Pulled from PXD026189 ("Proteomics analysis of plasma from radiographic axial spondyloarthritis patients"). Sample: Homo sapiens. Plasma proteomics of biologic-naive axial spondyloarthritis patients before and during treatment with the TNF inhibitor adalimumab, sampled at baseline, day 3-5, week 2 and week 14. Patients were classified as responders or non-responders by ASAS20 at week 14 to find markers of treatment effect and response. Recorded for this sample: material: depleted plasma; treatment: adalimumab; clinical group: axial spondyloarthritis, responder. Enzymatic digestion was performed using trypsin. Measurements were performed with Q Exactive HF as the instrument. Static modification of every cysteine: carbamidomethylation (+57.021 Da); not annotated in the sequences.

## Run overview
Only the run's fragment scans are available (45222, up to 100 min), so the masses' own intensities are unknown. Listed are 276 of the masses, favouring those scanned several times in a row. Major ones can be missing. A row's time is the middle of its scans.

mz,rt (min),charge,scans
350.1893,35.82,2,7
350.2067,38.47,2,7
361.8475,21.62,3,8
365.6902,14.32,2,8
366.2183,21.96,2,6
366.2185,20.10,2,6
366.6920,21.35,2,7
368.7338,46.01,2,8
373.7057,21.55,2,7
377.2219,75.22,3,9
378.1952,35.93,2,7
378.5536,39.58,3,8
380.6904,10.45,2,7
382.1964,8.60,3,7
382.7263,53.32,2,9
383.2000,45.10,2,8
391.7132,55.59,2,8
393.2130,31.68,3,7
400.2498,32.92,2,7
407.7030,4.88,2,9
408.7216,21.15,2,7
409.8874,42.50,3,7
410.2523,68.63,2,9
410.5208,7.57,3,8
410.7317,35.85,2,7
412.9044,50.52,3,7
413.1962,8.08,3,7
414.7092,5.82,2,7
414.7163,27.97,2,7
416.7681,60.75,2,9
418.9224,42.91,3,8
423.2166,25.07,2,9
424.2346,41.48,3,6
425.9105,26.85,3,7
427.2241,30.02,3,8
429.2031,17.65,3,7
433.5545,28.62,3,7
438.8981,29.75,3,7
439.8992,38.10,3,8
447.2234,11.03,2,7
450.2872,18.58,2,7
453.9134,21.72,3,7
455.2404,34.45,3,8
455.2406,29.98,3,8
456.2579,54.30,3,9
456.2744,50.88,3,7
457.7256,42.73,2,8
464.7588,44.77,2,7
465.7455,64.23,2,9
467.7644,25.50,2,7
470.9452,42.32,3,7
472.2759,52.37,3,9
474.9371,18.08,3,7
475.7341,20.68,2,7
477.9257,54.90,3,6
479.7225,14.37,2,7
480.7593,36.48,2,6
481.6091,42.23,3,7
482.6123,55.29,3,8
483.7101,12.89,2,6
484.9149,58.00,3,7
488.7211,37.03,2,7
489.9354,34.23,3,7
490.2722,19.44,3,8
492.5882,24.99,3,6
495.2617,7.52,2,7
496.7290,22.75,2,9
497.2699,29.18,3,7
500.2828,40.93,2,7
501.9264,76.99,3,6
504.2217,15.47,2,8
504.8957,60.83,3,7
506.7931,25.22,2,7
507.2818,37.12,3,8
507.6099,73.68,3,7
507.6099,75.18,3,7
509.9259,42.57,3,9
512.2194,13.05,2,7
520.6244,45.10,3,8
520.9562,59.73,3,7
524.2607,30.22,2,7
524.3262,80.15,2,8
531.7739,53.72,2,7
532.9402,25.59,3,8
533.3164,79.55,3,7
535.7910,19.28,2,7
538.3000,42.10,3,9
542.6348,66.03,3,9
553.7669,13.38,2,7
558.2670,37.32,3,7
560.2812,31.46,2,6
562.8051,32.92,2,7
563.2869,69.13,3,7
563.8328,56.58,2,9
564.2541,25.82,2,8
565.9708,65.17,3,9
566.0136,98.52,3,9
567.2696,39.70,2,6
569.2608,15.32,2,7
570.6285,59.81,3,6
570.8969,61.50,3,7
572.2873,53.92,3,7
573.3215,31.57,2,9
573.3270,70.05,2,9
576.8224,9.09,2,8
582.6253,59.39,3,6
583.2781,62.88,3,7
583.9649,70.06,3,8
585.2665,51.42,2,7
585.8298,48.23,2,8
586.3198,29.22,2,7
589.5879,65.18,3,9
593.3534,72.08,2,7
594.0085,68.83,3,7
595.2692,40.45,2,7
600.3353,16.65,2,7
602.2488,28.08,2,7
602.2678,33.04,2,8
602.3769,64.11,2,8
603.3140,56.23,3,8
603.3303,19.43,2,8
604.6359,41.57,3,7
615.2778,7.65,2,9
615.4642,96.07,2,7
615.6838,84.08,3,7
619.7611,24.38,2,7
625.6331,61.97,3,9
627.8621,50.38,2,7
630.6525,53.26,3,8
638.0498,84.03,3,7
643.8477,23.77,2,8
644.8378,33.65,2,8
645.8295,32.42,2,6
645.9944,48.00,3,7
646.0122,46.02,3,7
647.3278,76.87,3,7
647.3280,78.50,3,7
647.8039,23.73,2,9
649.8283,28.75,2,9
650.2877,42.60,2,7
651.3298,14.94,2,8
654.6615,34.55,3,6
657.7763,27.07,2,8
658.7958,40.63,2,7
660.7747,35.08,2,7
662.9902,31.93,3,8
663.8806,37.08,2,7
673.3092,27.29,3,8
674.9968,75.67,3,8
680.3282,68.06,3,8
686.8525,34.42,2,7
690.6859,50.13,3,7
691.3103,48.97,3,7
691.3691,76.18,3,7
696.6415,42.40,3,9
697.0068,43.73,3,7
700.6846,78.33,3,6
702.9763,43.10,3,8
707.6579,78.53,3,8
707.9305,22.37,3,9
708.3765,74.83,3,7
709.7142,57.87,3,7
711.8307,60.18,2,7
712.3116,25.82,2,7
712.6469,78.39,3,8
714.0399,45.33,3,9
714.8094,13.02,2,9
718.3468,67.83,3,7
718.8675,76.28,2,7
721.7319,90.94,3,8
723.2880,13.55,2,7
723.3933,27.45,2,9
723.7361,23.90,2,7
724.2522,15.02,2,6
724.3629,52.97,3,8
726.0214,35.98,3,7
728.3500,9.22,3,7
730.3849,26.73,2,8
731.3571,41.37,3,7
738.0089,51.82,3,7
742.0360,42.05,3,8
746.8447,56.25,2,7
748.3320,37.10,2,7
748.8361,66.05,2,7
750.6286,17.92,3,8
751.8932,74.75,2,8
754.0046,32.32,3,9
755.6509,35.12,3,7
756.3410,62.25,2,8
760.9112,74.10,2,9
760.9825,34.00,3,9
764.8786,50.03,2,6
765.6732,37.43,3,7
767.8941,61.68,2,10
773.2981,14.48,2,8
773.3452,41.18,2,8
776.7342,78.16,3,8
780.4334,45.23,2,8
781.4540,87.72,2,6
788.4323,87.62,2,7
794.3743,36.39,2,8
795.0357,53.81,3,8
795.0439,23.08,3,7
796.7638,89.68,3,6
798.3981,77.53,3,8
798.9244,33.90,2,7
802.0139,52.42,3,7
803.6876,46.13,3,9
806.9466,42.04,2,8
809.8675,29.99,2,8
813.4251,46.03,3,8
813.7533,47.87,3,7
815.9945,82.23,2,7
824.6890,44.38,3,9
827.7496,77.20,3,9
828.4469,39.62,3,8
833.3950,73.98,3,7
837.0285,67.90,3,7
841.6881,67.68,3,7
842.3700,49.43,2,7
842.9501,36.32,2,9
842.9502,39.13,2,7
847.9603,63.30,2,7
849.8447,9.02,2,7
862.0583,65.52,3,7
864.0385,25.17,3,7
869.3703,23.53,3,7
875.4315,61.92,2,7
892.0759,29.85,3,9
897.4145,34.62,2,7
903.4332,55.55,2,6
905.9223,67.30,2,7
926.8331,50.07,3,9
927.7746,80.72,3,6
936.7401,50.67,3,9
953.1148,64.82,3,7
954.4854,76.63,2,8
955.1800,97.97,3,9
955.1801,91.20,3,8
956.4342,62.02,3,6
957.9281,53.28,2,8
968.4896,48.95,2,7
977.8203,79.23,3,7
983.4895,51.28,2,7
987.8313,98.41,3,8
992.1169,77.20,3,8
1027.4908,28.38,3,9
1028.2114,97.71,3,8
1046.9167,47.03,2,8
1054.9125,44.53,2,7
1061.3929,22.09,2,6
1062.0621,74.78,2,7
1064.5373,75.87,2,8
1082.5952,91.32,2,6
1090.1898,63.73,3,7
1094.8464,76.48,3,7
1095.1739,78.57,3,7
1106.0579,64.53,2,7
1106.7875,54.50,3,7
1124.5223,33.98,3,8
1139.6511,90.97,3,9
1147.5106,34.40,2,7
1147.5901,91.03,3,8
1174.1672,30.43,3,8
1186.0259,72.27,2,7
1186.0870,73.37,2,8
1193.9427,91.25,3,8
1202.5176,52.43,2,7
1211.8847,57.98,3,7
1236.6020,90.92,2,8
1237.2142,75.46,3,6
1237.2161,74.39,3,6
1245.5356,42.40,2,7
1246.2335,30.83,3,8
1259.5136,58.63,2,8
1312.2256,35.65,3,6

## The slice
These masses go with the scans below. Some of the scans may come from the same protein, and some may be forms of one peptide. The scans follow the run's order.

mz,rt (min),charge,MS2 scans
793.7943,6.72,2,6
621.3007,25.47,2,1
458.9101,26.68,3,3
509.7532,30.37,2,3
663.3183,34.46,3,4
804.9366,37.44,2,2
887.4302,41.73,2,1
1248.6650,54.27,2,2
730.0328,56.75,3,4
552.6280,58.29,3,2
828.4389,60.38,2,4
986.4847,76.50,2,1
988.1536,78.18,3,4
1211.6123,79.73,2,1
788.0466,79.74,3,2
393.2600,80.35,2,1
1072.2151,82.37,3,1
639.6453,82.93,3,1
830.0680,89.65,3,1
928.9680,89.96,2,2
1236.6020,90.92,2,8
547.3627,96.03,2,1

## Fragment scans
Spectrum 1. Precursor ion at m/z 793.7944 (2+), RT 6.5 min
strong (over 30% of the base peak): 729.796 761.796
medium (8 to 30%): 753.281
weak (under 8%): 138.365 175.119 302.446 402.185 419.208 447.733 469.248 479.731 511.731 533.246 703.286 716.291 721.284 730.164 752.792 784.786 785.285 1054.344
Marked peaks: 761.796 = precursor-CH4SO++ | 479.731 = y8-CH4SO++ | 511.731 = y8++ | 785.285 = precursor-NH3++ | 784.786 = precursor-H2O++ | 175.119 = y1 | 419.208 = y3 | 402.185 = y3-NH3 | 533.246 = y4 | 1054.344 = b8
Candidate peptides: {"CCEDGM[Oxidation]RENPM[Oxidation]R": "90%"}
Protein: Complement C3 (C3, P01024)

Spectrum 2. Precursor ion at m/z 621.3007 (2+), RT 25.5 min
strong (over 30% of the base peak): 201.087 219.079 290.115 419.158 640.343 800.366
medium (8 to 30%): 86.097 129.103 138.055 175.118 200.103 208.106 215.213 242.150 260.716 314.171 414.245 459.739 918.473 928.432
Marked peaks: 640.343 = y6 | 800.366 = y7 | 201.087 = b2 | 314.171 = b3 | 175.118 = y1 | 414.245 = y4 | 86.097 = immonium L/I | 928.432 = y8 | 242.150 = internal-LQ
Candidate peptides: {"AELQCPQ[Deamidated]PAAR": "95%"}
Protein: Complement C3 (C3, P01024)

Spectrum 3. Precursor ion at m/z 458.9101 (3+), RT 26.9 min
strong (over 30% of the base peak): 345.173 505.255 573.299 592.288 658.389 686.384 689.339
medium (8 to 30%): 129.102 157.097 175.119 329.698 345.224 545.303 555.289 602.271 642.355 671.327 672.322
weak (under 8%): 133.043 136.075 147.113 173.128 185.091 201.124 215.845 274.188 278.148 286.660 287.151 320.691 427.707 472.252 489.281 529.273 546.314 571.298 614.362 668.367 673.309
Marked peaks: 689.339 = y6 | 573.299 = b5 | 592.288 = y5 | 686.384 = b6 | 658.389 = a6 | 345.173 = y6++ | 505.255 = y4 | 671.327 = y6-H2O | 545.303 = a5 | 175.119 = y1 | 345.224 = y3 | 555.289 = b5-H2O | 157.097 = internal-PS-CO | 173.128 = a2 | 472.252 = b4 | 287.151 = b5++ | 274.188 = y2 | 185.091 = internal-PS | 278.148 = b5-H2O++ | 201.124 = b2 | 668.367 = b6-H2O | 133.043 = immonium C(cam)
Candidate peptides: {"TVRDTLPSCAVR": "99%"}
Protein: N-acetylmuramoyl-L-alanine amidase (PGLYRP2, Q96PD5)

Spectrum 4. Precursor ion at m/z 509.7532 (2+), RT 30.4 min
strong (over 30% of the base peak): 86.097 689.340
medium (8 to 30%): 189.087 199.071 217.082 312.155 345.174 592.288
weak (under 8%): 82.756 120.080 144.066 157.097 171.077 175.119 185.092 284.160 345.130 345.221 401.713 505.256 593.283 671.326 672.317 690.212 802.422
Compared with scan 3, this peptide measures about 356.22 Da lighter. Shared peaks include scan 3's y1, y3, y4, y5, y6 and y6++. Shifted by that mass: that scan's b5 to 217.082 (b2 here).
Marked peaks: 689.340 = y6 | 86.097 = immonium L/I | 217.082 = b2 | 199.071 = b2-H2O | 312.155 = b3-H2O | 592.288 = y5 | 345.174 = y6++ | 189.087 = a2 | 175.119 = y1 | 505.256 = y4 | 802.422 = y7 | 185.092 = internal-PS | 672.317 = y6-NH3 | 345.221 = y3 | 401.713 = y7++ | 671.326 = y6-H2O | 157.097 = internal-PS-CO
Candidate peptides: {"DTLPSCAVR": "99%"}
Protein: N-acetylmuramoyl-L-alanine amidase (PGLYRP2, Q96PD5)

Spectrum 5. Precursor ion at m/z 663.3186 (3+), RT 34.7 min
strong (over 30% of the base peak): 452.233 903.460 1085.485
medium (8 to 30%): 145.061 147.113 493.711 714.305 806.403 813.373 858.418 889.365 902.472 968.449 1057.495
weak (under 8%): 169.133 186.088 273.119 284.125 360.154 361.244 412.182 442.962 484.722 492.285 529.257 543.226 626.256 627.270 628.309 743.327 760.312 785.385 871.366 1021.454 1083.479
Marked peaks: 903.460 = y8 | 1085.485 = b10 | 452.233 = y8++ | 889.365 = b8 | 1057.495 = a10 | 806.403 = y7 | 147.113 = y1 | 493.711 = b9++ | 858.418 = y15++ | 145.061 = b2 | 412.182 = internal-PGQ[Deamidated]Q | 273.119 = b3 | 360.154 = b4 | 543.226 = internal-PGQ[Deamidated]QM | 186.088 = internal-GQ | 361.244 = y3 | 284.125 = internal-PGQ[Deamidated] | 492.285 = y4
Candidate peptides: {"SGQSEDRQ[Deamidated]PVPGQ[Deamidated]QMTLK": "50%", "SGQSEDRQ[Deamidated]PVPGQQ[Deamidated]MTLK": "50%"}
Positional isomers that this scan does not fully resolve.
Protein: Complement C3 (C3, P01024)

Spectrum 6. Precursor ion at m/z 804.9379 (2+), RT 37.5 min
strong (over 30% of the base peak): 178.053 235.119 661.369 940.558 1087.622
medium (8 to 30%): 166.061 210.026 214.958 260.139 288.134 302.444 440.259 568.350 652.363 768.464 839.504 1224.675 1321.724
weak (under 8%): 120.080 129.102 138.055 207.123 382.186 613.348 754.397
Marked peaks: 661.369 = y12++ | 1087.622 = y10 | 235.119 = internal-PH | 940.558 = y9 | 1321.724 = y12 | 260.139 = a2 | 839.504 = y8 | 440.259 = y4 | 1224.675 = y11 | 288.134 = b2 | 768.464 = y7 | 568.350 = y5 | 652.363 = y12-H2O++ | 207.123 = internal-PH-CO | 382.186 = internal-PHF | 754.397 = y13++ | 120.080 = immonium F
Candidate peptides: {"TWPHFTATVKPRPA": "99%"}
Protein: N-acetylmuramoyl-L-alanine amidase (PGLYRP2, Q96PD5)

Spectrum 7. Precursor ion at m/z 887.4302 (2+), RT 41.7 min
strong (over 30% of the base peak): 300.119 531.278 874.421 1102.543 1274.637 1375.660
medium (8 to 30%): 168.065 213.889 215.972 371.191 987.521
Marked peaks: 300.119 = b3 | 1375.660 = y14 | 874.421 = y9 | 1274.637 = y13 | 531.278 = y5 | 1102.543 = y11 | 987.521 = y10
Candidate peptides: {"SPDVTTADIGANTPDATK": "90%"}
Protein: N-acetylmuramoyl-L-alanine amidase (PGLYRP2, Q96PD5)

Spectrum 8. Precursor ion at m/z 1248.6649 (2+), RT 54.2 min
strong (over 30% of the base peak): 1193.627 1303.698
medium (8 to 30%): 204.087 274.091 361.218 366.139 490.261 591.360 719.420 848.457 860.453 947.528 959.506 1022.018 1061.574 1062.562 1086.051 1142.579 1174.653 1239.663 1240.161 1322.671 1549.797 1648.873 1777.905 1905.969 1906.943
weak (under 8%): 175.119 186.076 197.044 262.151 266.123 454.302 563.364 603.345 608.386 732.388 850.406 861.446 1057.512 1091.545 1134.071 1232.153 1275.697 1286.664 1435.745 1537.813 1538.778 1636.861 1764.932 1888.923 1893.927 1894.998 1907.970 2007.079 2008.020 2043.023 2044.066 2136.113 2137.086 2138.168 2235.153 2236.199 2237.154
Marked peaks: 1193.627 = y10 | 1303.698 = b12 | 1549.797 = y13 | 1322.671 = y11 | 1240.161 = precursor-NH3++ | 947.528 = b9 | 1648.873 = y14 | 848.457 = b8 | 1777.905 = y15 | 1174.653 = b11 | 860.453 = y7 | 719.420 = b7 | 591.360 = b6 | 1905.969 = y16 | 1022.018 = y17++ | 1061.574 = b10 | 1239.663 = precursor-H2O++ | 1086.051 = y19++ | 959.506 = y8 | 1142.579 = y20++ | 490.261 = y4 | 361.218 = y3 | 603.345 = y5 | 262.151 = y2 | 1435.745 = y12 | 563.364 = a6 | 1286.664 = b12-NH3 | 1636.861 = b15 | 175.119 = y1 | 1888.923 = y16-NH3 | 732.388 = y6 | 1537.813 = b14 | 2043.023 = y17 | 2235.153 = b20 | 2136.113 = b19 | 1275.697 = a12 | 1134.071 = y20-NH3++ | 266.123 = internal-HQ | 1764.932 = b16 | 454.302 = b5 | 2007.079 = b18
Candidate peptides: {"VILGAHQEVNLEPHVQEIEVSR": "99%"}
Protein: Plasminogen (PLG, P00747)

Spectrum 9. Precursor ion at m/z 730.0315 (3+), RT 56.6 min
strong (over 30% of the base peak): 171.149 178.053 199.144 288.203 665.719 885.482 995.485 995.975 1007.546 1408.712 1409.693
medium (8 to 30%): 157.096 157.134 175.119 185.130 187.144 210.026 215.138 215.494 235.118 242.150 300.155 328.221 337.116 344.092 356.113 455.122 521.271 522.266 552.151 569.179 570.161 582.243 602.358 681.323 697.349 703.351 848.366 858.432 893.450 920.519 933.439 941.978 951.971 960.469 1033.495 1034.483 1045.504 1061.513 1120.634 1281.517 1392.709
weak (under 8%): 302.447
Marked peaks: 171.149 = a2 | 288.203 = y2 | 995.485 = y17++ | 199.144 = b2 | 1408.712 = y11 | 885.482 = y7 | 175.119 = y1 | 602.358 = y5 | 858.432 = y14++
Candidate peptides: {"VVGGCVAHPHSW[Oxidation]PWQVSLR": "35%", "something else": "65%"}
Protein: Plasminogen (PLG, P00747), if the peptide is right

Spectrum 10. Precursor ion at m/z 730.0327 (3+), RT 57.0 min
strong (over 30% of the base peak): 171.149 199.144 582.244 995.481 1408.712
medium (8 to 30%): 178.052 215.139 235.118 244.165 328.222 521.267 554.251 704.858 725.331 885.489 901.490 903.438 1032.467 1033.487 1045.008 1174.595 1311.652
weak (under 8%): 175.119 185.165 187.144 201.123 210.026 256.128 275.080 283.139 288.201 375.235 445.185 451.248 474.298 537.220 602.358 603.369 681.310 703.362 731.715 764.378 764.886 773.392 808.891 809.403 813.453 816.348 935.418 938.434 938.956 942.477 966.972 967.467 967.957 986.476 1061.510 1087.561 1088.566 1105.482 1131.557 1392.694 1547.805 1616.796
Marked peaks: 171.149 = a2 | 995.481 = y17++ | 1408.712 = y11 | 199.144 = b2 | 901.490 = y7 | 1174.595 = y9 | 235.118 = internal-HP | 704.858 = y11++ | 1045.008 = y18++ | 1311.652 = y10 | 602.358 = y5 | 175.119 = y1 | 967.467 = y16++ iso1 | 986.476 = y17-H2O++ | 1088.566 = y8 iso1 | 201.123 = internal-SL | 275.080 = internal-GGC | 375.235 = y3 | 451.248 = y7++ | 474.298 = y4 | 764.886 = y12-NH3++ | 966.972 = y16++ | 1087.561 = y8 | 1616.796 = y13 | 773.392 = y12++ | 764.378 = y12-H2O++ | 288.201 = y2
Candidate peptides: {"VVGGCVAHPHSWPW[Oxidation]QVSLR": "65%", "VVGGCVAHPHSWP[Oxidation]WQVSLR": "5%", "VVGGCVAHPHSW[Oxidation]PWQVSLR": "5%", "something else": "25%"}
Positional isomers that this scan does not fully resolve.
Protein: Plasminogen (PLG, P00747), if the peptide is right

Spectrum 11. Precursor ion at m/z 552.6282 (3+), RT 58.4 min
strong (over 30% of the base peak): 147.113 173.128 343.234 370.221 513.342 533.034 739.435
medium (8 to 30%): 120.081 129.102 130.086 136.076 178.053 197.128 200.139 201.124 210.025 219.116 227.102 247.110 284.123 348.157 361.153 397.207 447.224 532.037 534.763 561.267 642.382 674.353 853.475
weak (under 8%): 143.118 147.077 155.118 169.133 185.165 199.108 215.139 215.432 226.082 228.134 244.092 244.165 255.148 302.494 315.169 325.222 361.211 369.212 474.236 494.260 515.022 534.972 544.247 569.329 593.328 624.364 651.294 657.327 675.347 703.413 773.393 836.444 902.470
Marked peaks: 343.234 = y3 | 739.435 = y7 | 173.128 = a2 | 513.342 = y5 | 147.113 = y1 | 370.221 = y7++ | 129.102 = y1-H2O | 361.153 = internal-M[Oxidation]VN | 674.353 = b6 | 561.267 = b5 | 642.382 = y6 | 247.110 = internal-VM[Oxidation] | 200.139 = internal-NI-CO | 853.475 = y8 | 348.157 = b3 | 201.124 = b2 | 130.086 = y1-NH3 | 197.128 = internal-PV | 397.207 = internal-PEGI | 284.123 = internal-PEG | 219.116 = internal-VM[Oxidation]-CO | 447.224 = b4 | 227.102 = internal-PE | 474.236 = internal-M[Oxidation]VNI | 199.108 = internal-PE-CO | 169.133 = internal-PV-CO | 624.364 = y6-H2O | 593.328 = internal-PEGIPV | 228.134 = internal-NI | 836.444 = y8-NH3 | 226.082 = internal-EN-H2O | 325.222 = y3-H2O | 657.327 = b6-NH3 | 544.247 = b5-NH3 | 494.260 = internal-PEGIP | 244.092 = internal-EN
Candidate peptides: {"TVM[Oxidation]VNIENPEGIPVK": "99%"}
Protein: Complement C3 (C3, P01024)

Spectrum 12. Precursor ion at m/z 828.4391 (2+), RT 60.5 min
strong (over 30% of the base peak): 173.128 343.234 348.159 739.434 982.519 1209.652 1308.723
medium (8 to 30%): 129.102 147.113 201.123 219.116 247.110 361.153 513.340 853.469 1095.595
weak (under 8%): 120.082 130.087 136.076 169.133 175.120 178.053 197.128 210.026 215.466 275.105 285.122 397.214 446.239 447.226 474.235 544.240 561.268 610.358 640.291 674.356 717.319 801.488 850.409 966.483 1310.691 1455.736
Same neutral mass as scan 11, in a different charge state, but 2 min later. The peaks in common include scan 11's b4, b5, b6, y1, y3, y5, y7 and y8.
Marked peaks: 343.234 = y3 | 348.159 = b3 | 1209.652 = y11 | 982.519 = y9 | 739.434 = y7 | 173.128 = a2 | 1308.723 = y12 | 219.116 = internal-VM[Oxidation]-CO | 201.123 = b2 | 1095.595 = y10 | 247.110 = internal-VM[Oxidation] | 147.113 = y1 | 853.469 = y8 | 129.102 = y1-H2O | 361.153 = internal-M[Oxidation]VN | 513.340 = y5 | 169.133 = internal-PV-CO | 130.087 = y1-NH3 | 674.356 = b6 | 561.268 = b5 | 447.226 = b4 | 197.128 = internal-PV | 544.240 = b5-NH3 | 1455.736 = y13 | 474.235 = internal-M[Oxidation]VNI | 610.358 = b6-CH4SO
Candidate peptides: {"TVM[Oxidation]VNIENPEGIPVK": "99%"}
Protein: Complement C3 (C3, P01024)

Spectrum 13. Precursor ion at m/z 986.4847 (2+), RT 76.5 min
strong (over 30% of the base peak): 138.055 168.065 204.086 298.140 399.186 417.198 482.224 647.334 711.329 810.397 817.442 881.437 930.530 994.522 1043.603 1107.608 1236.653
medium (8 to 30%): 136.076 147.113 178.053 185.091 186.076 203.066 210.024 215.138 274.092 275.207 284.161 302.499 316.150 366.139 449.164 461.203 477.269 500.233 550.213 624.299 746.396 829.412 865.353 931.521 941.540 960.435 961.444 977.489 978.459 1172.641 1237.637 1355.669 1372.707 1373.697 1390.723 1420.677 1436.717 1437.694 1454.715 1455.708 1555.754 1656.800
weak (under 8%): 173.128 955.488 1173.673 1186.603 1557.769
Marked peaks: 881.437 = y8 | 994.522 = y9 | 711.329 = y6 | 810.397 = y7 | 1107.608 = y10 | 298.140 = b3-H2O | 1236.653 = y11 | 1043.603 = y10-CH4SO | 817.442 = y8-CH4SO | 417.198 = b4 | 399.186 = b4-H2O | 647.334 = y6-CH4SO | 500.233 = b5-H2O | 316.150 = b3 | 1437.694 = y12-NH3 | 1555.754 = y13 | 147.113 = y1 | 275.207 = y2 | 477.269 = y4 | 1656.800 = y14 | 865.353 = b7 | 550.213 = internal-TTW[Dioxidation]E | 203.066 = b2 | 624.299 = y5 | 1455.708 = y12 iso1 | 1436.717 = y12-H2O | 1454.715 = y12 | 449.164 = internal-TW[Dioxidation]E | 978.459 = b8 | 961.444 = b8-H2O iso1 | 1390.723 = y12-CH4SO | 977.489 = precursor-H2O++ | 461.203 = internal-W[Dioxidation]EI | 215.138 = internal-IT | 960.435 = b8-H2O
Candidate peptides: {"DSITTW[Dioxidation]EILAVSM[Oxidation]SDKK": "90%"}
Protein: Complement C3 (C3, P01024)

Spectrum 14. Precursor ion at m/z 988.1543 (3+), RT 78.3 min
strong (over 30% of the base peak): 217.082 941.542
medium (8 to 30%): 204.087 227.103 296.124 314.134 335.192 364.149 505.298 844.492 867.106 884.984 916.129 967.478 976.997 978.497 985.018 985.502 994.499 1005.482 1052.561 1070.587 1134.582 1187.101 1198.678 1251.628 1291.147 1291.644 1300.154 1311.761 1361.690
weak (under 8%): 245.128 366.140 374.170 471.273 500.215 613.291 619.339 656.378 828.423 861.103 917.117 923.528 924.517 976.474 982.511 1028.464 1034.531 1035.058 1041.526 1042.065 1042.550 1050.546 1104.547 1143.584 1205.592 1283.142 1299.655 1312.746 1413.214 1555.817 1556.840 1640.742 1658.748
Marked peaks: 941.542 = y9 | 217.082 = b2 | 227.103 = internal-PE | 1300.154 = y22++ | 314.134 = internal-PES | 1070.587 = y10 | 867.106 = y22+++ | 985.502 = y17-NH3++ | 1291.644 = y22-NH3++ | 1187.101 = y20++ | 364.149 = b3 | 1198.678 = y11 | 1311.761 = y12 | 844.492 = y8 | 916.129 = y23+++ | 296.124 = internal-PES-H2O | 335.192 = y3 | 1291.147 = y22-H2O++ | 1134.582 = y19-H2O++ | 1251.628 = y21++ | 505.298 = y5 | 1555.817 = y14 | 924.517 = y9-NH3 | 1143.584 = y19++ | 1050.546 = y18++ | 471.273 = y9++ | 374.170 = internal-EFP | 500.215 = internal-PESW | 656.378 = y12++ | 245.128 = internal-FP | 619.339 = y6 | 923.528 = y9-H2O
Candidate peptides: {"SEFPESWLW[Dioxidation]NVEDLKEPPKNGISTK": "80%", "SEFPESW[Dioxidation]LWNVEDLKEPPKNGISTK": "10%", "something else": "10%"}
Positional isomers that this scan does not fully resolve.
Protein: Complement C3 (C3, P01024)

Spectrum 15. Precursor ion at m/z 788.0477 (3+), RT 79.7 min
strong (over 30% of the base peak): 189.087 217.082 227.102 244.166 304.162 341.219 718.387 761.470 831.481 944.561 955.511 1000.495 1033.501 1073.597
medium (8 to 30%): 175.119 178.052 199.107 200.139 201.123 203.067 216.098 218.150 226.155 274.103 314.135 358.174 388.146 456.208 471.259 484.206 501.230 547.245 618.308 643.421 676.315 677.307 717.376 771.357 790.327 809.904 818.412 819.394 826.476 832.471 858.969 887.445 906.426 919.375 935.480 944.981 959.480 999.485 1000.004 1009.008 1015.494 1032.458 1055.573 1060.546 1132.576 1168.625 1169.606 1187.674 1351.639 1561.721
Marked peaks: 217.082 = b2 | 244.166 = y2 | 341.219 = y3 | 189.087 = a2 | 955.511 = y8 | 1000.004 = y16++ | 1168.625 = y10 | 226.155 = y2-H2O | 314.135 = internal-PES | 826.476 = y7
Candidate peptides: {"SEFPESWLW[Dioxidation]NVEDLKEPPK": "20%", "SEFPESW[Dioxidation]LWNVEDLKEPPK": "15%", "something else": "65%"}
Positional isomers that this scan does not fully resolve.
Protein: Complement C3 (C3, P01024), if the peptide is right

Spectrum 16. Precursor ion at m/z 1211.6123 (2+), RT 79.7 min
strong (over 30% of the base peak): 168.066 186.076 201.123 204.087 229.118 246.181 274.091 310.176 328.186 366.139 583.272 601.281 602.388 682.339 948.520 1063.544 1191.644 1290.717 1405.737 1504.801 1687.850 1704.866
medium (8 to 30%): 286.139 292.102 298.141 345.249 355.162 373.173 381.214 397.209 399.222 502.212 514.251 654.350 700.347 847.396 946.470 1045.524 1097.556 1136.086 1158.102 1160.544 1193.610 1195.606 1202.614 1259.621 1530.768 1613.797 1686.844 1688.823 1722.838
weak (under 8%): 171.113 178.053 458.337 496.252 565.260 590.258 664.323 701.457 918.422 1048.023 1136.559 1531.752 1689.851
Marked peaks: 229.118 = b2 | 1405.737 = y13 | 583.272 = b6-H2O | 1063.544 = y10 | 1504.801 = y14 | 1290.717 = y12 | 1704.866 = y15-H2O | 328.186 = b3 | 601.281 = b6 | 948.520 = y9 | 1191.644 = y11 | 310.176 = b3-H2O | 201.123 = a2 | 682.339 = b7-H2O | 602.388 = y6 | 246.181 = y2 | 1202.614 = precursor-H2O++ | 514.251 = b5 | 345.249 = y3 | 286.139 = internal-VAD | 946.470 = y17-NH3++ | 399.222 = b4 | 381.214 = b4-H2O | 1045.524 = y10-H2O | 700.347 = b7 | 1097.556 = y20++ | 373.173 = internal-VADS | 171.113 = internal-VA | 458.337 = y4 | 1048.023 = y19++ | 918.422 = b8 | 701.457 = y7
Candidate peptides: {"EVVADSVW[Dioxidation]VDVKDSCVGSLVVK": "90%"}
Protein: Complement C3 (C3, P01024)

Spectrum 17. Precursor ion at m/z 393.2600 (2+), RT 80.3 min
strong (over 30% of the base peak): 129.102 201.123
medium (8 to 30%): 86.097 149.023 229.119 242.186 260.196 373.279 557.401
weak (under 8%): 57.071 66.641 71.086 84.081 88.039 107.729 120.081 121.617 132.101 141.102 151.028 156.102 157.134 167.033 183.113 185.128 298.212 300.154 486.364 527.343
Marked peaks: 201.123 = a2 | 260.196 = y2 | 86.097 = immonium L/I | 242.186 = y2-H2O | 557.401 = y5 | 229.119 = b2 | 373.279 = y3 | 185.128 = internal-IA | 300.154 = b3 | 486.364 = y4 | 88.039 = a1 | 298.212 = internal-IAL | 157.134 = internal-IA-CO | 84.081 = immonium K-NH3 | 132.101 = y1
Candidate peptides: {"DIALLKL": "50%", "DIALIKL": "50%"}
I/L variants: identical fragment masses.
Protein: Plasminogen (PLG, P00747) (or a close relative)

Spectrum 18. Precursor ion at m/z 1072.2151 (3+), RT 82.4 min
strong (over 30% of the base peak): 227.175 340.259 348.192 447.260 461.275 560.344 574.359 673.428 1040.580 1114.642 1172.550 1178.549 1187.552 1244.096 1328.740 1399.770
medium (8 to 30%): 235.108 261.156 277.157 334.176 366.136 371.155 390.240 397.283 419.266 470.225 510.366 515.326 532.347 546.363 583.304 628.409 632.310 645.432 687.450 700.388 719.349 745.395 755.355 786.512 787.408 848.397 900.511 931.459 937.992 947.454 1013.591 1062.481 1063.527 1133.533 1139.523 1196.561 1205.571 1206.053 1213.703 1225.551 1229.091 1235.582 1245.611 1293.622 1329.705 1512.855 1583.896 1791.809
Marked peaks: 1399.770 = y13-NH3 | 560.344 = y5 | 227.175 = b2 | 461.275 = y4 | 1133.533 = b12-H2O | 700.388 = y13-NH3++
Candidate peptides: {"ILATATTSTSGM[Oxidation]VEASQ[Deamidated]MPTVIYVSPVNTVK with an M+1 precursor": "15%", "ILATATTSTSGMVEASQM[Oxidation]PTVIYVSPVNTVK with an M+2 precursor": "15%", "ILATATTSTSGM[Oxidation]VEASQMPTVIYVSPVNTVK with an M+2 precursor": "5%", "something else": "65%"}
Protein: Ligand-dependent nuclear receptor-interacting factor 1 (LRIF1, Q5T3J3), if the peptide is right

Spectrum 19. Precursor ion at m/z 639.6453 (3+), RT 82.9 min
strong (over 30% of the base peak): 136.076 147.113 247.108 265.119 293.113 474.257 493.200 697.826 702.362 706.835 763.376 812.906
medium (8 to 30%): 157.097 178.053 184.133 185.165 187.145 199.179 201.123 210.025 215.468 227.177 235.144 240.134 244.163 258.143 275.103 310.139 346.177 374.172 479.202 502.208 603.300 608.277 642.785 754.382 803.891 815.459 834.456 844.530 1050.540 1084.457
Marked peaks: 136.076 = immonium Y | 706.835 = y12++ | 265.119 = a2 | 474.257 = y4 | 763.376 = y13++ | 147.113 = y1 | 293.113 = b2 | 812.906 = y14++ | 697.826 = y12-H2O++ | 702.362 = y6 | 815.459 = y7 | 374.172 = b3-H2O | 754.382 = y13-H2O++ | 275.103 = b2-H2O | 1084.457 = b9-H2O | 258.143 = y2-H2O | 603.300 = y5
Candidate peptides: {"EYVLPSFEVIVEPTEK with a calcium ion in place of two protons (+37.947 Da) (unlocalised)": "90%"}
Protein: Complement C3 (C3, P01024)

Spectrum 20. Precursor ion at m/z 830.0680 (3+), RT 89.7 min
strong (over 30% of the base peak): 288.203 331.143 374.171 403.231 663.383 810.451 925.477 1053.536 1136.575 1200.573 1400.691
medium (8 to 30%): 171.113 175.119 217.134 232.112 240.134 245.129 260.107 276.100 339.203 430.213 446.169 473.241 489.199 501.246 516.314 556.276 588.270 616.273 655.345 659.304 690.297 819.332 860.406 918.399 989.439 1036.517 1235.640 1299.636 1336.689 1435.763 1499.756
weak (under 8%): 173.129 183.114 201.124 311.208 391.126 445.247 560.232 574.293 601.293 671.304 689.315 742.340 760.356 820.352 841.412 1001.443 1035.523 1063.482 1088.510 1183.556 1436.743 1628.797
Marked peaks: 288.203 = y2 | 331.143 = b3 | 1200.573 = y9 | 810.451 = y6 | 1053.536 = y8 | 925.477 = y7 | 1136.575 = y9-CH4SO | 374.171 = internal-PFE | 403.231 = y3 | 1400.691 = y11 | 663.383 = y5 | 473.241 = internal-PFEV | 1336.689 = y11-CH4SO | 232.112 = internal-CV-CO | 446.169 = internal-CVAD | 1299.636 = y10 | 516.314 = y4 | 245.129 = internal-PF | 1235.640 = y10-CH4SO | 989.439 = b9 | 260.107 = internal-CV | 175.119 = y1 | 1036.517 = y8-NH3 | 430.213 = b4 | 217.134 = internal-PF-CO | 616.273 = b6 | 489.199 = internal-DPFE | 276.100 = internal-M[Oxidation]Q | 1499.756 = y12 | 501.246 = b5 | 171.113 = b2 | 1435.763 = y12-CH4SO | 391.126 = internal-M[Oxidation]QD | 1088.510 = b10 | 183.114 = internal-VT-H2O | 173.129 = internal-VT-CO | 1035.523 = y8-H2O | 201.124 = internal-VT | 1628.797 = y13
Candidate peptides: {"GICVADPFEVTVM[Oxidation]QDFFIDLR": "99%"}
Protein: Complement C3 (C3, P01024)

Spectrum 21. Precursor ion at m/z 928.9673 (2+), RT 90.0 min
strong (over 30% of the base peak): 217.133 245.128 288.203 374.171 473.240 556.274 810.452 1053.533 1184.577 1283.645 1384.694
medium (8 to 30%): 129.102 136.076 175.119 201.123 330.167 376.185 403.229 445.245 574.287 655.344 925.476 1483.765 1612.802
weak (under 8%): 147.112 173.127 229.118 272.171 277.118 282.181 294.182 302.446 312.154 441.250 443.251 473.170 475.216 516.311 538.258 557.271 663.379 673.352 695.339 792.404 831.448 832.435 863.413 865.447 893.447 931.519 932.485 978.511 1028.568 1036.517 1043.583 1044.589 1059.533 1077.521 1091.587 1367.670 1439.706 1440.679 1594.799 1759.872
Compared with scan 20, the neutral mass is about 631.26 Da lighter. Shared peaks include that scan's y1, y2, y3, y4, y5, y6, y7 and y8.
Marked peaks: 374.171 = b3 | 1184.577 = y9 | 288.203 = y2 | 1384.694 = y11 | 245.128 = b2 | 217.133 = a2 | 1283.645 = y10 | 556.274 = b5-H2O | 473.240 = b4 | 1053.533 = y8 | 810.452 = y6 | 1483.765 = y12 | 925.476 = y7 | 1612.802 = y13 | 655.344 = b6-H2O | 445.245 = a4 | 175.119 = y1 | 574.287 = b5 | 403.229 = y3 | 201.123 = internal-VT | 330.167 = internal-EVT | 376.185 = internal-FEV | 277.118 = internal-FE | 663.379 = y5 | 673.352 = b6 | 1759.872 = y14 | 1036.517 = y8-NH3 | 312.154 = internal-EVT-H2O | 229.118 = internal-EV | 516.311 = y4 | 1367.670 = y11-NH3 | 1594.799 = y13-H2O | 173.127 = internal-VT-CO
Candidate peptides: {"PFEVTVMQDFFIDLR": "99%"}
Protein: Complement C3 (C3, P01024)

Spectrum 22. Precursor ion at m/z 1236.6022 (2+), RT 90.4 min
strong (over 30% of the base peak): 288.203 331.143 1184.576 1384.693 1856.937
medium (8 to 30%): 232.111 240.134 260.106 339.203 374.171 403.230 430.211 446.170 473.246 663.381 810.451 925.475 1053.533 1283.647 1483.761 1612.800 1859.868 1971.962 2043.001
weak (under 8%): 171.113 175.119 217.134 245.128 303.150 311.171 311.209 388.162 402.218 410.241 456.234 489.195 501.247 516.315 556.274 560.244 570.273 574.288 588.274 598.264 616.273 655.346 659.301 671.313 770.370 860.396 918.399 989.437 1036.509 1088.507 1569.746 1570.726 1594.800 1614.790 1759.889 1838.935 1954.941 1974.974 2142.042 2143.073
Relative to scan 20, this peptide measures about 15.99 Da lighter. Shared peaks include scan 20's y1, y2, y3, y4, y5, y6, y7 and y8. Moved by the same mass: scan 20's y9 to 1184.576, y10 to 1283.647, y11 to 1384.693, y12 to 1483.761, y13 to 1612.800.
Marked peaks: 1856.937 = y15 | 331.143 = b3 | 288.203 = y2 | 1384.693 = y11 | 1184.576 = y9 | 1483.761 = y12 | 446.170 = internal-CVAD | 810.451 = y6 | 1971.962 = y16 | 1283.647 = y10 | 2043.001 = y17 | 1053.533 = y8 | 1612.800 = y13 | 374.171 = internal-PFE | 925.475 = y7 | 232.111 = internal-CV-CO | 260.106 = internal-CV | 403.230 = y3 | 430.211 = b4 | 663.381 = y5 | 1759.889 = y14 | 989.437 = b9 | 616.273 = b6 | 175.119 = y1 | 501.247 = b5 | 1088.507 = b10 | 516.315 = y4 | 860.396 = b8 | 245.128 = internal-PF | 217.134 = internal-PF-CO | 489.195 = internal-DPFE | 171.113 = b2 | 1036.509 = y8-NH3 | 574.288 = internal-PFEVT | 598.264 = b6-H2O | 2142.042 = y18 | 402.218 = a4 | 1594.800 = y13-H2O | 303.150 = a3 | 1954.941 = y16-NH3
Candidate peptides: {"GICVADPFEVTVMQDFFIDLR": "99%"}
Protein: Complement C3 (C3, P01024)

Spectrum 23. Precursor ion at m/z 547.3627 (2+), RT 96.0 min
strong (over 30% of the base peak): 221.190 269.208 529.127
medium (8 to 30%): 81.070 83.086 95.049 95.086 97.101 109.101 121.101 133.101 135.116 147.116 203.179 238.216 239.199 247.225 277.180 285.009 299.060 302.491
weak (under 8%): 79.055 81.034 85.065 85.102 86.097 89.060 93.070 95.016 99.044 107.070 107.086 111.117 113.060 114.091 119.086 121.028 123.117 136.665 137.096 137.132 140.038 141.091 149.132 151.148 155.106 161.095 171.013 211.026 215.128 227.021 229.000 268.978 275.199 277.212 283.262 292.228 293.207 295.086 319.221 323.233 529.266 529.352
Marked peaks: nothing assigned
Candidate peptides: unknown

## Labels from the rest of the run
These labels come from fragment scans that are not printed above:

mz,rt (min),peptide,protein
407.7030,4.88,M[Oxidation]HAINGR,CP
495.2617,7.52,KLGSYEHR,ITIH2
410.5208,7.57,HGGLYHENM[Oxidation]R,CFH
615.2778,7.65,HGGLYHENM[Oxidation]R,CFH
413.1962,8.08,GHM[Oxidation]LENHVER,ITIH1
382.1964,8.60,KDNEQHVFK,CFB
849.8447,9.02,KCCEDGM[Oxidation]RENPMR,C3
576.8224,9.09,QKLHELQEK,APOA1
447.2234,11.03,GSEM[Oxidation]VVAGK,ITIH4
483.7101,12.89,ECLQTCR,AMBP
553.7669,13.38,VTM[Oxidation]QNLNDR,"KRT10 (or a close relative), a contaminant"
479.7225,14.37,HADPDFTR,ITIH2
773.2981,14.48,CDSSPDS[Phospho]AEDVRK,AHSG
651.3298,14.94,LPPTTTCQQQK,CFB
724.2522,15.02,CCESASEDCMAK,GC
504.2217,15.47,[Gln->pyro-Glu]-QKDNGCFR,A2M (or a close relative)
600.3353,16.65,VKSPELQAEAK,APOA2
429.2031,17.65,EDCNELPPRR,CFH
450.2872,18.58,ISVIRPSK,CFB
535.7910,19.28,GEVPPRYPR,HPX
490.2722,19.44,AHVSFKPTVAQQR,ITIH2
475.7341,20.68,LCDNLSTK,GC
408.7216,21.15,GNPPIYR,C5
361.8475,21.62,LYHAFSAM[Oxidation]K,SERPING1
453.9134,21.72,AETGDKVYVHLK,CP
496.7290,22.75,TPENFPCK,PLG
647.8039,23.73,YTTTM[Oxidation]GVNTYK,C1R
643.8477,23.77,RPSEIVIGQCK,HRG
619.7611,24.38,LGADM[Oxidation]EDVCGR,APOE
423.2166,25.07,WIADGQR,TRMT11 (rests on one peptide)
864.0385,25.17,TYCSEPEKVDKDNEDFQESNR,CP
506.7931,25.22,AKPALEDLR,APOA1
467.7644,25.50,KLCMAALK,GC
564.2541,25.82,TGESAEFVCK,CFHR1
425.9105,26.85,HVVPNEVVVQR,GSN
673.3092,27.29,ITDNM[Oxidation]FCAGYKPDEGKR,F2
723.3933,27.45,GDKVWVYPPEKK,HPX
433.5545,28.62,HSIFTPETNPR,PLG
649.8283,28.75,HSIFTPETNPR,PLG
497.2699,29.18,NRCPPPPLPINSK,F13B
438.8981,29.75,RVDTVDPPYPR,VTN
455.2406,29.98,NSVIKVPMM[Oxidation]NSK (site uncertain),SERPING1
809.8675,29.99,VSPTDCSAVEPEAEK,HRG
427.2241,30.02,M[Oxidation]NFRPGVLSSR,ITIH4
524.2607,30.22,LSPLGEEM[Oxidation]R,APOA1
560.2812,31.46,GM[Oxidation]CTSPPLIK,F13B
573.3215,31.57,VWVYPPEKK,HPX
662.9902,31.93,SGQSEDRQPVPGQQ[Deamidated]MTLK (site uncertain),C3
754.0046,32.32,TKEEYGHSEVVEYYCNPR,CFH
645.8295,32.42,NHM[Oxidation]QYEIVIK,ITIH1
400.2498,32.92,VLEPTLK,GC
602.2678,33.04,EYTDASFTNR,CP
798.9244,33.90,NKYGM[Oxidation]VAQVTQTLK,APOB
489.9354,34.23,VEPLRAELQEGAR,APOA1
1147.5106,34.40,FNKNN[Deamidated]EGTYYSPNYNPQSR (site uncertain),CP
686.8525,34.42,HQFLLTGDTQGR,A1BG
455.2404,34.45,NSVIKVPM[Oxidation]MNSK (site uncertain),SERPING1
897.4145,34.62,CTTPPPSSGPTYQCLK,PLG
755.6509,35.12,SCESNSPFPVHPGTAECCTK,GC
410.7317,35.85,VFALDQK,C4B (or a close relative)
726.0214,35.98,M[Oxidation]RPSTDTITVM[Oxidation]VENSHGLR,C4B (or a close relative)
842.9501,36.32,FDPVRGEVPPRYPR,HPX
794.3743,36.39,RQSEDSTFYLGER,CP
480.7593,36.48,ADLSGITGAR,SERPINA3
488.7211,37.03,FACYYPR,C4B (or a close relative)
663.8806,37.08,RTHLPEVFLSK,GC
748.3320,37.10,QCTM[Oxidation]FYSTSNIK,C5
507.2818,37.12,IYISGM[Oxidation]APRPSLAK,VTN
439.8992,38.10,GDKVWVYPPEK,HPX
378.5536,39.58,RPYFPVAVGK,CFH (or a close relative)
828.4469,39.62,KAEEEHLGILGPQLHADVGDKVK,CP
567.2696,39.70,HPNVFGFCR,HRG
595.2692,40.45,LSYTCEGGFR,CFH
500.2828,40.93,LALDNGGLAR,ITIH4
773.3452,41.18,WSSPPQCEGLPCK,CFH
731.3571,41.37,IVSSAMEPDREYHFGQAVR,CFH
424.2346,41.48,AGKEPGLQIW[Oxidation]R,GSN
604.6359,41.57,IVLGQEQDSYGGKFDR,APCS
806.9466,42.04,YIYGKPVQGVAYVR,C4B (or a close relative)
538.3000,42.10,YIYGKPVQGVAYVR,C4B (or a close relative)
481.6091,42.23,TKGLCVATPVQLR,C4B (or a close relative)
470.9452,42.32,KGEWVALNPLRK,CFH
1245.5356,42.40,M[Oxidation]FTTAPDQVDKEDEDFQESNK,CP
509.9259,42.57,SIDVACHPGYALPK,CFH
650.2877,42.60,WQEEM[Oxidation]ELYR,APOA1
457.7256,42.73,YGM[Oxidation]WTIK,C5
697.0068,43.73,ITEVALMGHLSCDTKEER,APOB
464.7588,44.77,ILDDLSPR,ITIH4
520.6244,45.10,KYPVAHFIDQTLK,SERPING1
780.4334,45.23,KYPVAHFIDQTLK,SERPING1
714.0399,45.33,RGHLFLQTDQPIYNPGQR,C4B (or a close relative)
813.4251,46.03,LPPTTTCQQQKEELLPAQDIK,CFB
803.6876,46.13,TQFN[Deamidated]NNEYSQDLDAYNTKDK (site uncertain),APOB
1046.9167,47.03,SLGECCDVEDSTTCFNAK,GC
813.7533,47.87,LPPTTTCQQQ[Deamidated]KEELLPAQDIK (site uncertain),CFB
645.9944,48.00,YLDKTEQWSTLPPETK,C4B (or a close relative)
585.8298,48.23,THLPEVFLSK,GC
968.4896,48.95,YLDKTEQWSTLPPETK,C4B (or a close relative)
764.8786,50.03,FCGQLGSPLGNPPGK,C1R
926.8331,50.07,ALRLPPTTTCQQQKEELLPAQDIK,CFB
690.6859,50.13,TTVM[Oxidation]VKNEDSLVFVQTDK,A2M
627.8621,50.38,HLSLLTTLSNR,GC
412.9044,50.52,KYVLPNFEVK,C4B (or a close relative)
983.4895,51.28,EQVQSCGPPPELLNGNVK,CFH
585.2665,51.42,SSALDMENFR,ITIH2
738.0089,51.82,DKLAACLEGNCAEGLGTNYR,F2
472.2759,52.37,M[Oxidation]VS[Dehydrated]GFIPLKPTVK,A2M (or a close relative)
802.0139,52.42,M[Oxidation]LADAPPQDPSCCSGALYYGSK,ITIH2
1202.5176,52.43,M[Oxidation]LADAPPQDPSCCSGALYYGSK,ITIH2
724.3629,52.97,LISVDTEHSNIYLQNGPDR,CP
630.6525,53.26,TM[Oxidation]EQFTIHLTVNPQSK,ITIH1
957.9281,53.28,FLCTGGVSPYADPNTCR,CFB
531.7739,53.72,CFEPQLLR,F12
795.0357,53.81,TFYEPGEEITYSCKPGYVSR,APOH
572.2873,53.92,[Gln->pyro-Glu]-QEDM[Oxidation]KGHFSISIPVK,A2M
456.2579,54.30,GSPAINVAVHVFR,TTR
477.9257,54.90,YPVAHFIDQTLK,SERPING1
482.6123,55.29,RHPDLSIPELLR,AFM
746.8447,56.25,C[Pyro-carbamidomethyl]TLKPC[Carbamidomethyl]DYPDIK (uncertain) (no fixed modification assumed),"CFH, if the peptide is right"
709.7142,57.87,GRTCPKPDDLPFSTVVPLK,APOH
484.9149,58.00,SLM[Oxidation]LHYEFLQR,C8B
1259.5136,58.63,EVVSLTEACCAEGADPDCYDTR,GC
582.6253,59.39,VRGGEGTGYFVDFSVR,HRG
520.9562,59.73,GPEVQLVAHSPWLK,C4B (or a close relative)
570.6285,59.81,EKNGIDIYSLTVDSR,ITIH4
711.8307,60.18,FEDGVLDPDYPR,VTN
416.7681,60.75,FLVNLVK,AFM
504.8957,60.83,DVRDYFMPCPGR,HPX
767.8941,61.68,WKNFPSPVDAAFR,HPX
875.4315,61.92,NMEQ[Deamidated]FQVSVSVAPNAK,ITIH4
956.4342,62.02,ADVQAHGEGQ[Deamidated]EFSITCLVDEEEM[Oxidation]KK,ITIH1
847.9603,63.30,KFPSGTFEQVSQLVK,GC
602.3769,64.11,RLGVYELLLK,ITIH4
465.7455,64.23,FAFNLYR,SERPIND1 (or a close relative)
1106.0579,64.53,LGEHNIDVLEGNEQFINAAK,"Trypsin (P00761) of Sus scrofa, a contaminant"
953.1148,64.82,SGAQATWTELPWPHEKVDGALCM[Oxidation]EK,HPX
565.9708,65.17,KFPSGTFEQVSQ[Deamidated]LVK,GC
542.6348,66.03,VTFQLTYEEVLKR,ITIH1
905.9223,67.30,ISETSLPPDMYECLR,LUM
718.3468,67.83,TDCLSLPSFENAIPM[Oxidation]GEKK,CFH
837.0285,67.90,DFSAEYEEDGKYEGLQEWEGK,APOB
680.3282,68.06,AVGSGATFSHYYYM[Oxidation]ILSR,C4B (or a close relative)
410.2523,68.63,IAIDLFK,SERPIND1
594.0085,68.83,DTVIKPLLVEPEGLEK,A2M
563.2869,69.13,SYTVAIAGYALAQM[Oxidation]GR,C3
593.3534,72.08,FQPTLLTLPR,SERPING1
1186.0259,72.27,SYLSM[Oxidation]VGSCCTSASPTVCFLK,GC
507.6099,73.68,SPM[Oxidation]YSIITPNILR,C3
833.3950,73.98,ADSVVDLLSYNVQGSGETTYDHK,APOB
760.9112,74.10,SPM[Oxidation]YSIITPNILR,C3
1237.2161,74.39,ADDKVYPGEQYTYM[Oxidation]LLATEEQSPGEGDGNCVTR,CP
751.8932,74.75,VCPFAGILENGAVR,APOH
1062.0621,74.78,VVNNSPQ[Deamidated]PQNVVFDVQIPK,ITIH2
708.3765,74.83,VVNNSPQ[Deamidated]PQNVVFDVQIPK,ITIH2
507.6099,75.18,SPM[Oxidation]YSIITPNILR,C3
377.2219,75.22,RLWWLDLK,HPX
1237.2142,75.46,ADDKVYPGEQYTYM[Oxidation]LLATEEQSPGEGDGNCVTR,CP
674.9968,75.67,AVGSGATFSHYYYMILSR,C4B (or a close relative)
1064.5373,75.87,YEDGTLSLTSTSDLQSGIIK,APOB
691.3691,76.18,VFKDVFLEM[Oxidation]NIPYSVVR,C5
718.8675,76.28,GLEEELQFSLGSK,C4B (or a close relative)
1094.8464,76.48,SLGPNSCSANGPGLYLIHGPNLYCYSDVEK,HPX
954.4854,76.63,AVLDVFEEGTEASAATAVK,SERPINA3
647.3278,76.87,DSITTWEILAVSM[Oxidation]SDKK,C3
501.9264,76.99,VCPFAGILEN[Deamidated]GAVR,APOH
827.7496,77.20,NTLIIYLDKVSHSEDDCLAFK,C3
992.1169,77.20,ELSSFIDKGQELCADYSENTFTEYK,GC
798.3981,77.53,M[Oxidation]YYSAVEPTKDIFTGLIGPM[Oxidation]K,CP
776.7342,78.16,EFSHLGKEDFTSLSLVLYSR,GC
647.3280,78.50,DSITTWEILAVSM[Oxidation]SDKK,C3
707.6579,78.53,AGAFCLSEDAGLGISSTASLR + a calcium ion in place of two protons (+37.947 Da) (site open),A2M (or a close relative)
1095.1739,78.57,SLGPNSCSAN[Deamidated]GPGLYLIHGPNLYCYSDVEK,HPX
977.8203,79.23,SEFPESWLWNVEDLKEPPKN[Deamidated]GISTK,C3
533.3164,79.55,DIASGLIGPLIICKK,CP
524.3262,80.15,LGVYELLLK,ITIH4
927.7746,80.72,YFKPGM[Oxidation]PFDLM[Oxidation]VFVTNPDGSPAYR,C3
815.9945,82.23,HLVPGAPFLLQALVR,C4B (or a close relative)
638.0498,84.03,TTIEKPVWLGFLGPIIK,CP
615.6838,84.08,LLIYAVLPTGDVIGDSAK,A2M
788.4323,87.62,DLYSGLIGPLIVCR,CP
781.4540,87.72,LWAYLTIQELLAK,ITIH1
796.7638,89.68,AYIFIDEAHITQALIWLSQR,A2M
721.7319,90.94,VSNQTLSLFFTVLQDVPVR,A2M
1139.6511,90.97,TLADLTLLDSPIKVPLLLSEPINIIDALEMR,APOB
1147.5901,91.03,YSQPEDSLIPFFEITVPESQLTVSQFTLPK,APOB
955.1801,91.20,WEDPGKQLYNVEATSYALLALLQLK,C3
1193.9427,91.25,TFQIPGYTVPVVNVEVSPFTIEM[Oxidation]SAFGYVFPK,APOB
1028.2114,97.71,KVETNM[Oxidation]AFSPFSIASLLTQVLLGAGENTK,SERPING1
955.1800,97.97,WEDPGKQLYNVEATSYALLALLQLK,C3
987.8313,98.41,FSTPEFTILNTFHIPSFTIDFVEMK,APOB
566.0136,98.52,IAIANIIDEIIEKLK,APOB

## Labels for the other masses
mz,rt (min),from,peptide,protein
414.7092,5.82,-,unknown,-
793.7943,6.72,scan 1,CCEDGM[Oxidation]RENPM[Oxidation]R,C3
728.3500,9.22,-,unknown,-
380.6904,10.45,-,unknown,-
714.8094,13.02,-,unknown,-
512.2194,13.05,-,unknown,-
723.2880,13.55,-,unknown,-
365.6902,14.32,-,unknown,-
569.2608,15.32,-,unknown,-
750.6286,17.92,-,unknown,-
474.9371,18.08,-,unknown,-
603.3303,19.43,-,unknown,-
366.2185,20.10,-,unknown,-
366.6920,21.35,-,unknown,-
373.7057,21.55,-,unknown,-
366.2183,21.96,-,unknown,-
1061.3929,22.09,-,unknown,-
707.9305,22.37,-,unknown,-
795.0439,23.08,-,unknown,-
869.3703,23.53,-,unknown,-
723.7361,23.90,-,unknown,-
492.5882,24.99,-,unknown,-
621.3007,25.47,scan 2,AELQCPQ[Deamidated]PAAR,C3
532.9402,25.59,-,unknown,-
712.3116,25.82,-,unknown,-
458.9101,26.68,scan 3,TVRDTLPSCAVR,PGLYRP2
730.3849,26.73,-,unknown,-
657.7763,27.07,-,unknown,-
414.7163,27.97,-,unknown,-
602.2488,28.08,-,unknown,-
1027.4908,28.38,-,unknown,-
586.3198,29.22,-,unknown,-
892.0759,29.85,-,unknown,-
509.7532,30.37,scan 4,DTLPSCAVR,PGLYRP2
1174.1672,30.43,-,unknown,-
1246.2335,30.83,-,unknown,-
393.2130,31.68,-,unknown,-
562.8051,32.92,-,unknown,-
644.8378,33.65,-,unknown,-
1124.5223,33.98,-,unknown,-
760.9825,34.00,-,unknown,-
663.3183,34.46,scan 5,SGQSEDRQ[Deamidated]PVPGQ[Deamidated]QMTLK (site uncertain),C3
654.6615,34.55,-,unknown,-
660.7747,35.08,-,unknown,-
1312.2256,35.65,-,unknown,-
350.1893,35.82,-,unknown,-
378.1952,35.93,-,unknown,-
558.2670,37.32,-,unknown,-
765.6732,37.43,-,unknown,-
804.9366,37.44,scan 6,TWPHFTATVKPRPA,PGLYRP2
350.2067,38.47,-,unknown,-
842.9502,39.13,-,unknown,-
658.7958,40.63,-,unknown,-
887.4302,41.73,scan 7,SPDVTTADIGANTPDATK,PGLYRP2
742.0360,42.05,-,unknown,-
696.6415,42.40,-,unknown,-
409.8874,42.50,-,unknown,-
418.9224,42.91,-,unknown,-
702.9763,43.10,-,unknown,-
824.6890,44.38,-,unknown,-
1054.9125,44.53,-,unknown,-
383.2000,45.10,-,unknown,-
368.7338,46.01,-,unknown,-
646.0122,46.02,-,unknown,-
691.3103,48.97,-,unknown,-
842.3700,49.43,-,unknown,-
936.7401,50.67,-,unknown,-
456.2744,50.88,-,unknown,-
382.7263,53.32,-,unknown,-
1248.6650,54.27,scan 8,VILGAHQEVNLEPHVQEIEVSR,PLG
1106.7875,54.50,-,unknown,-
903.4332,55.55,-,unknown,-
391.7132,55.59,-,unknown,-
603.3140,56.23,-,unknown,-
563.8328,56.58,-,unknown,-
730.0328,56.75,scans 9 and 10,VVGGCVAHPHSWPW[Oxidation]QVSLR (uncertain),"PLG, if the peptide is right"
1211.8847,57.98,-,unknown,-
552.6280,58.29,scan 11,TVM[Oxidation]VNIENPEGIPVK,C3
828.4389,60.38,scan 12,TVM[Oxidation]VNIENPEGIPVK,C3
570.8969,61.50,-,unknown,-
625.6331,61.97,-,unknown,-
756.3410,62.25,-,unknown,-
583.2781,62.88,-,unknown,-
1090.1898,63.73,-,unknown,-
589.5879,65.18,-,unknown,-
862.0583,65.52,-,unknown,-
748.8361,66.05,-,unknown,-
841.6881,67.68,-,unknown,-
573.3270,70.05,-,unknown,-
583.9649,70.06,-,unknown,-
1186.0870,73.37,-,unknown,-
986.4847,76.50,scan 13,DSITTW[Dioxidation]EILAVSM[Oxidation]SDKK,C3
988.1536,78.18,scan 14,SEFPESWLW[Dioxidation]NVEDLKEPPKNGISTK (site uncertain),C3
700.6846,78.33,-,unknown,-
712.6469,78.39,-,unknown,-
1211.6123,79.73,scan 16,EVVADSVW[Dioxidation]VDVKDSCVGSLVVK,C3
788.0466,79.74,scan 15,SEFPESWLW[Dioxidation]NVEDLKEPPK (only a guess),"C3, if the peptide is right"
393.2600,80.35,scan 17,DIALLKL (I or L uncertain),PLG (or a close relative)
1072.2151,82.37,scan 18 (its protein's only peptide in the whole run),ILATATTSTSGM[Oxidation]VEASQ[Deamidated]MPTVIYVSPVNTVK with an M+1 precursor (only a guess),"LRIF1, if the peptide is right (rests on one peptide)"
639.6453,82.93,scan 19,EYVLPSFEVIVEPTEK + a calcium ion in place of two protons (+37.947 Da) (site open),C3
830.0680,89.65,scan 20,GICVADPFEVTVM[Oxidation]QDFFIDLR,C3
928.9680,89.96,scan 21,PFEVTVMQDFFIDLR,C3
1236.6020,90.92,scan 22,GICVADPFEVTVMQDFFIDLR,C3
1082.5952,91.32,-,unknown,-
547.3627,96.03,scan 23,unknown,-
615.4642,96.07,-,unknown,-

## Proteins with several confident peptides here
- Scans 1, 2, 5, 11, 12, 13, 14, 16, 19, 20, 21 and 22: 10 peptides of Complement C3 (C3, P01024). These scans cover residues 162-176, 226-241, 545-584, 658-668, 693-704, 765-789 and 797-834 of its 1663 residues. Scan 15 may belong here too.
- Scans 3, 4, 6 and 7: 4 peptides of N-acetylmuramoyl-L-alanine amidase (PGLYRP2, Q96PD5). These scans cover residues 177-194, 498-509 and 541-554 of its 576 residues.
- Scans 8 and 17: 2 peptides of Plasminogen (PLG, P00747). These scans cover residues 635-656 and 665-671 of its 810 residues. 1 of the peptides could also come from a close relative. Scans 9 and 10 may belong here too.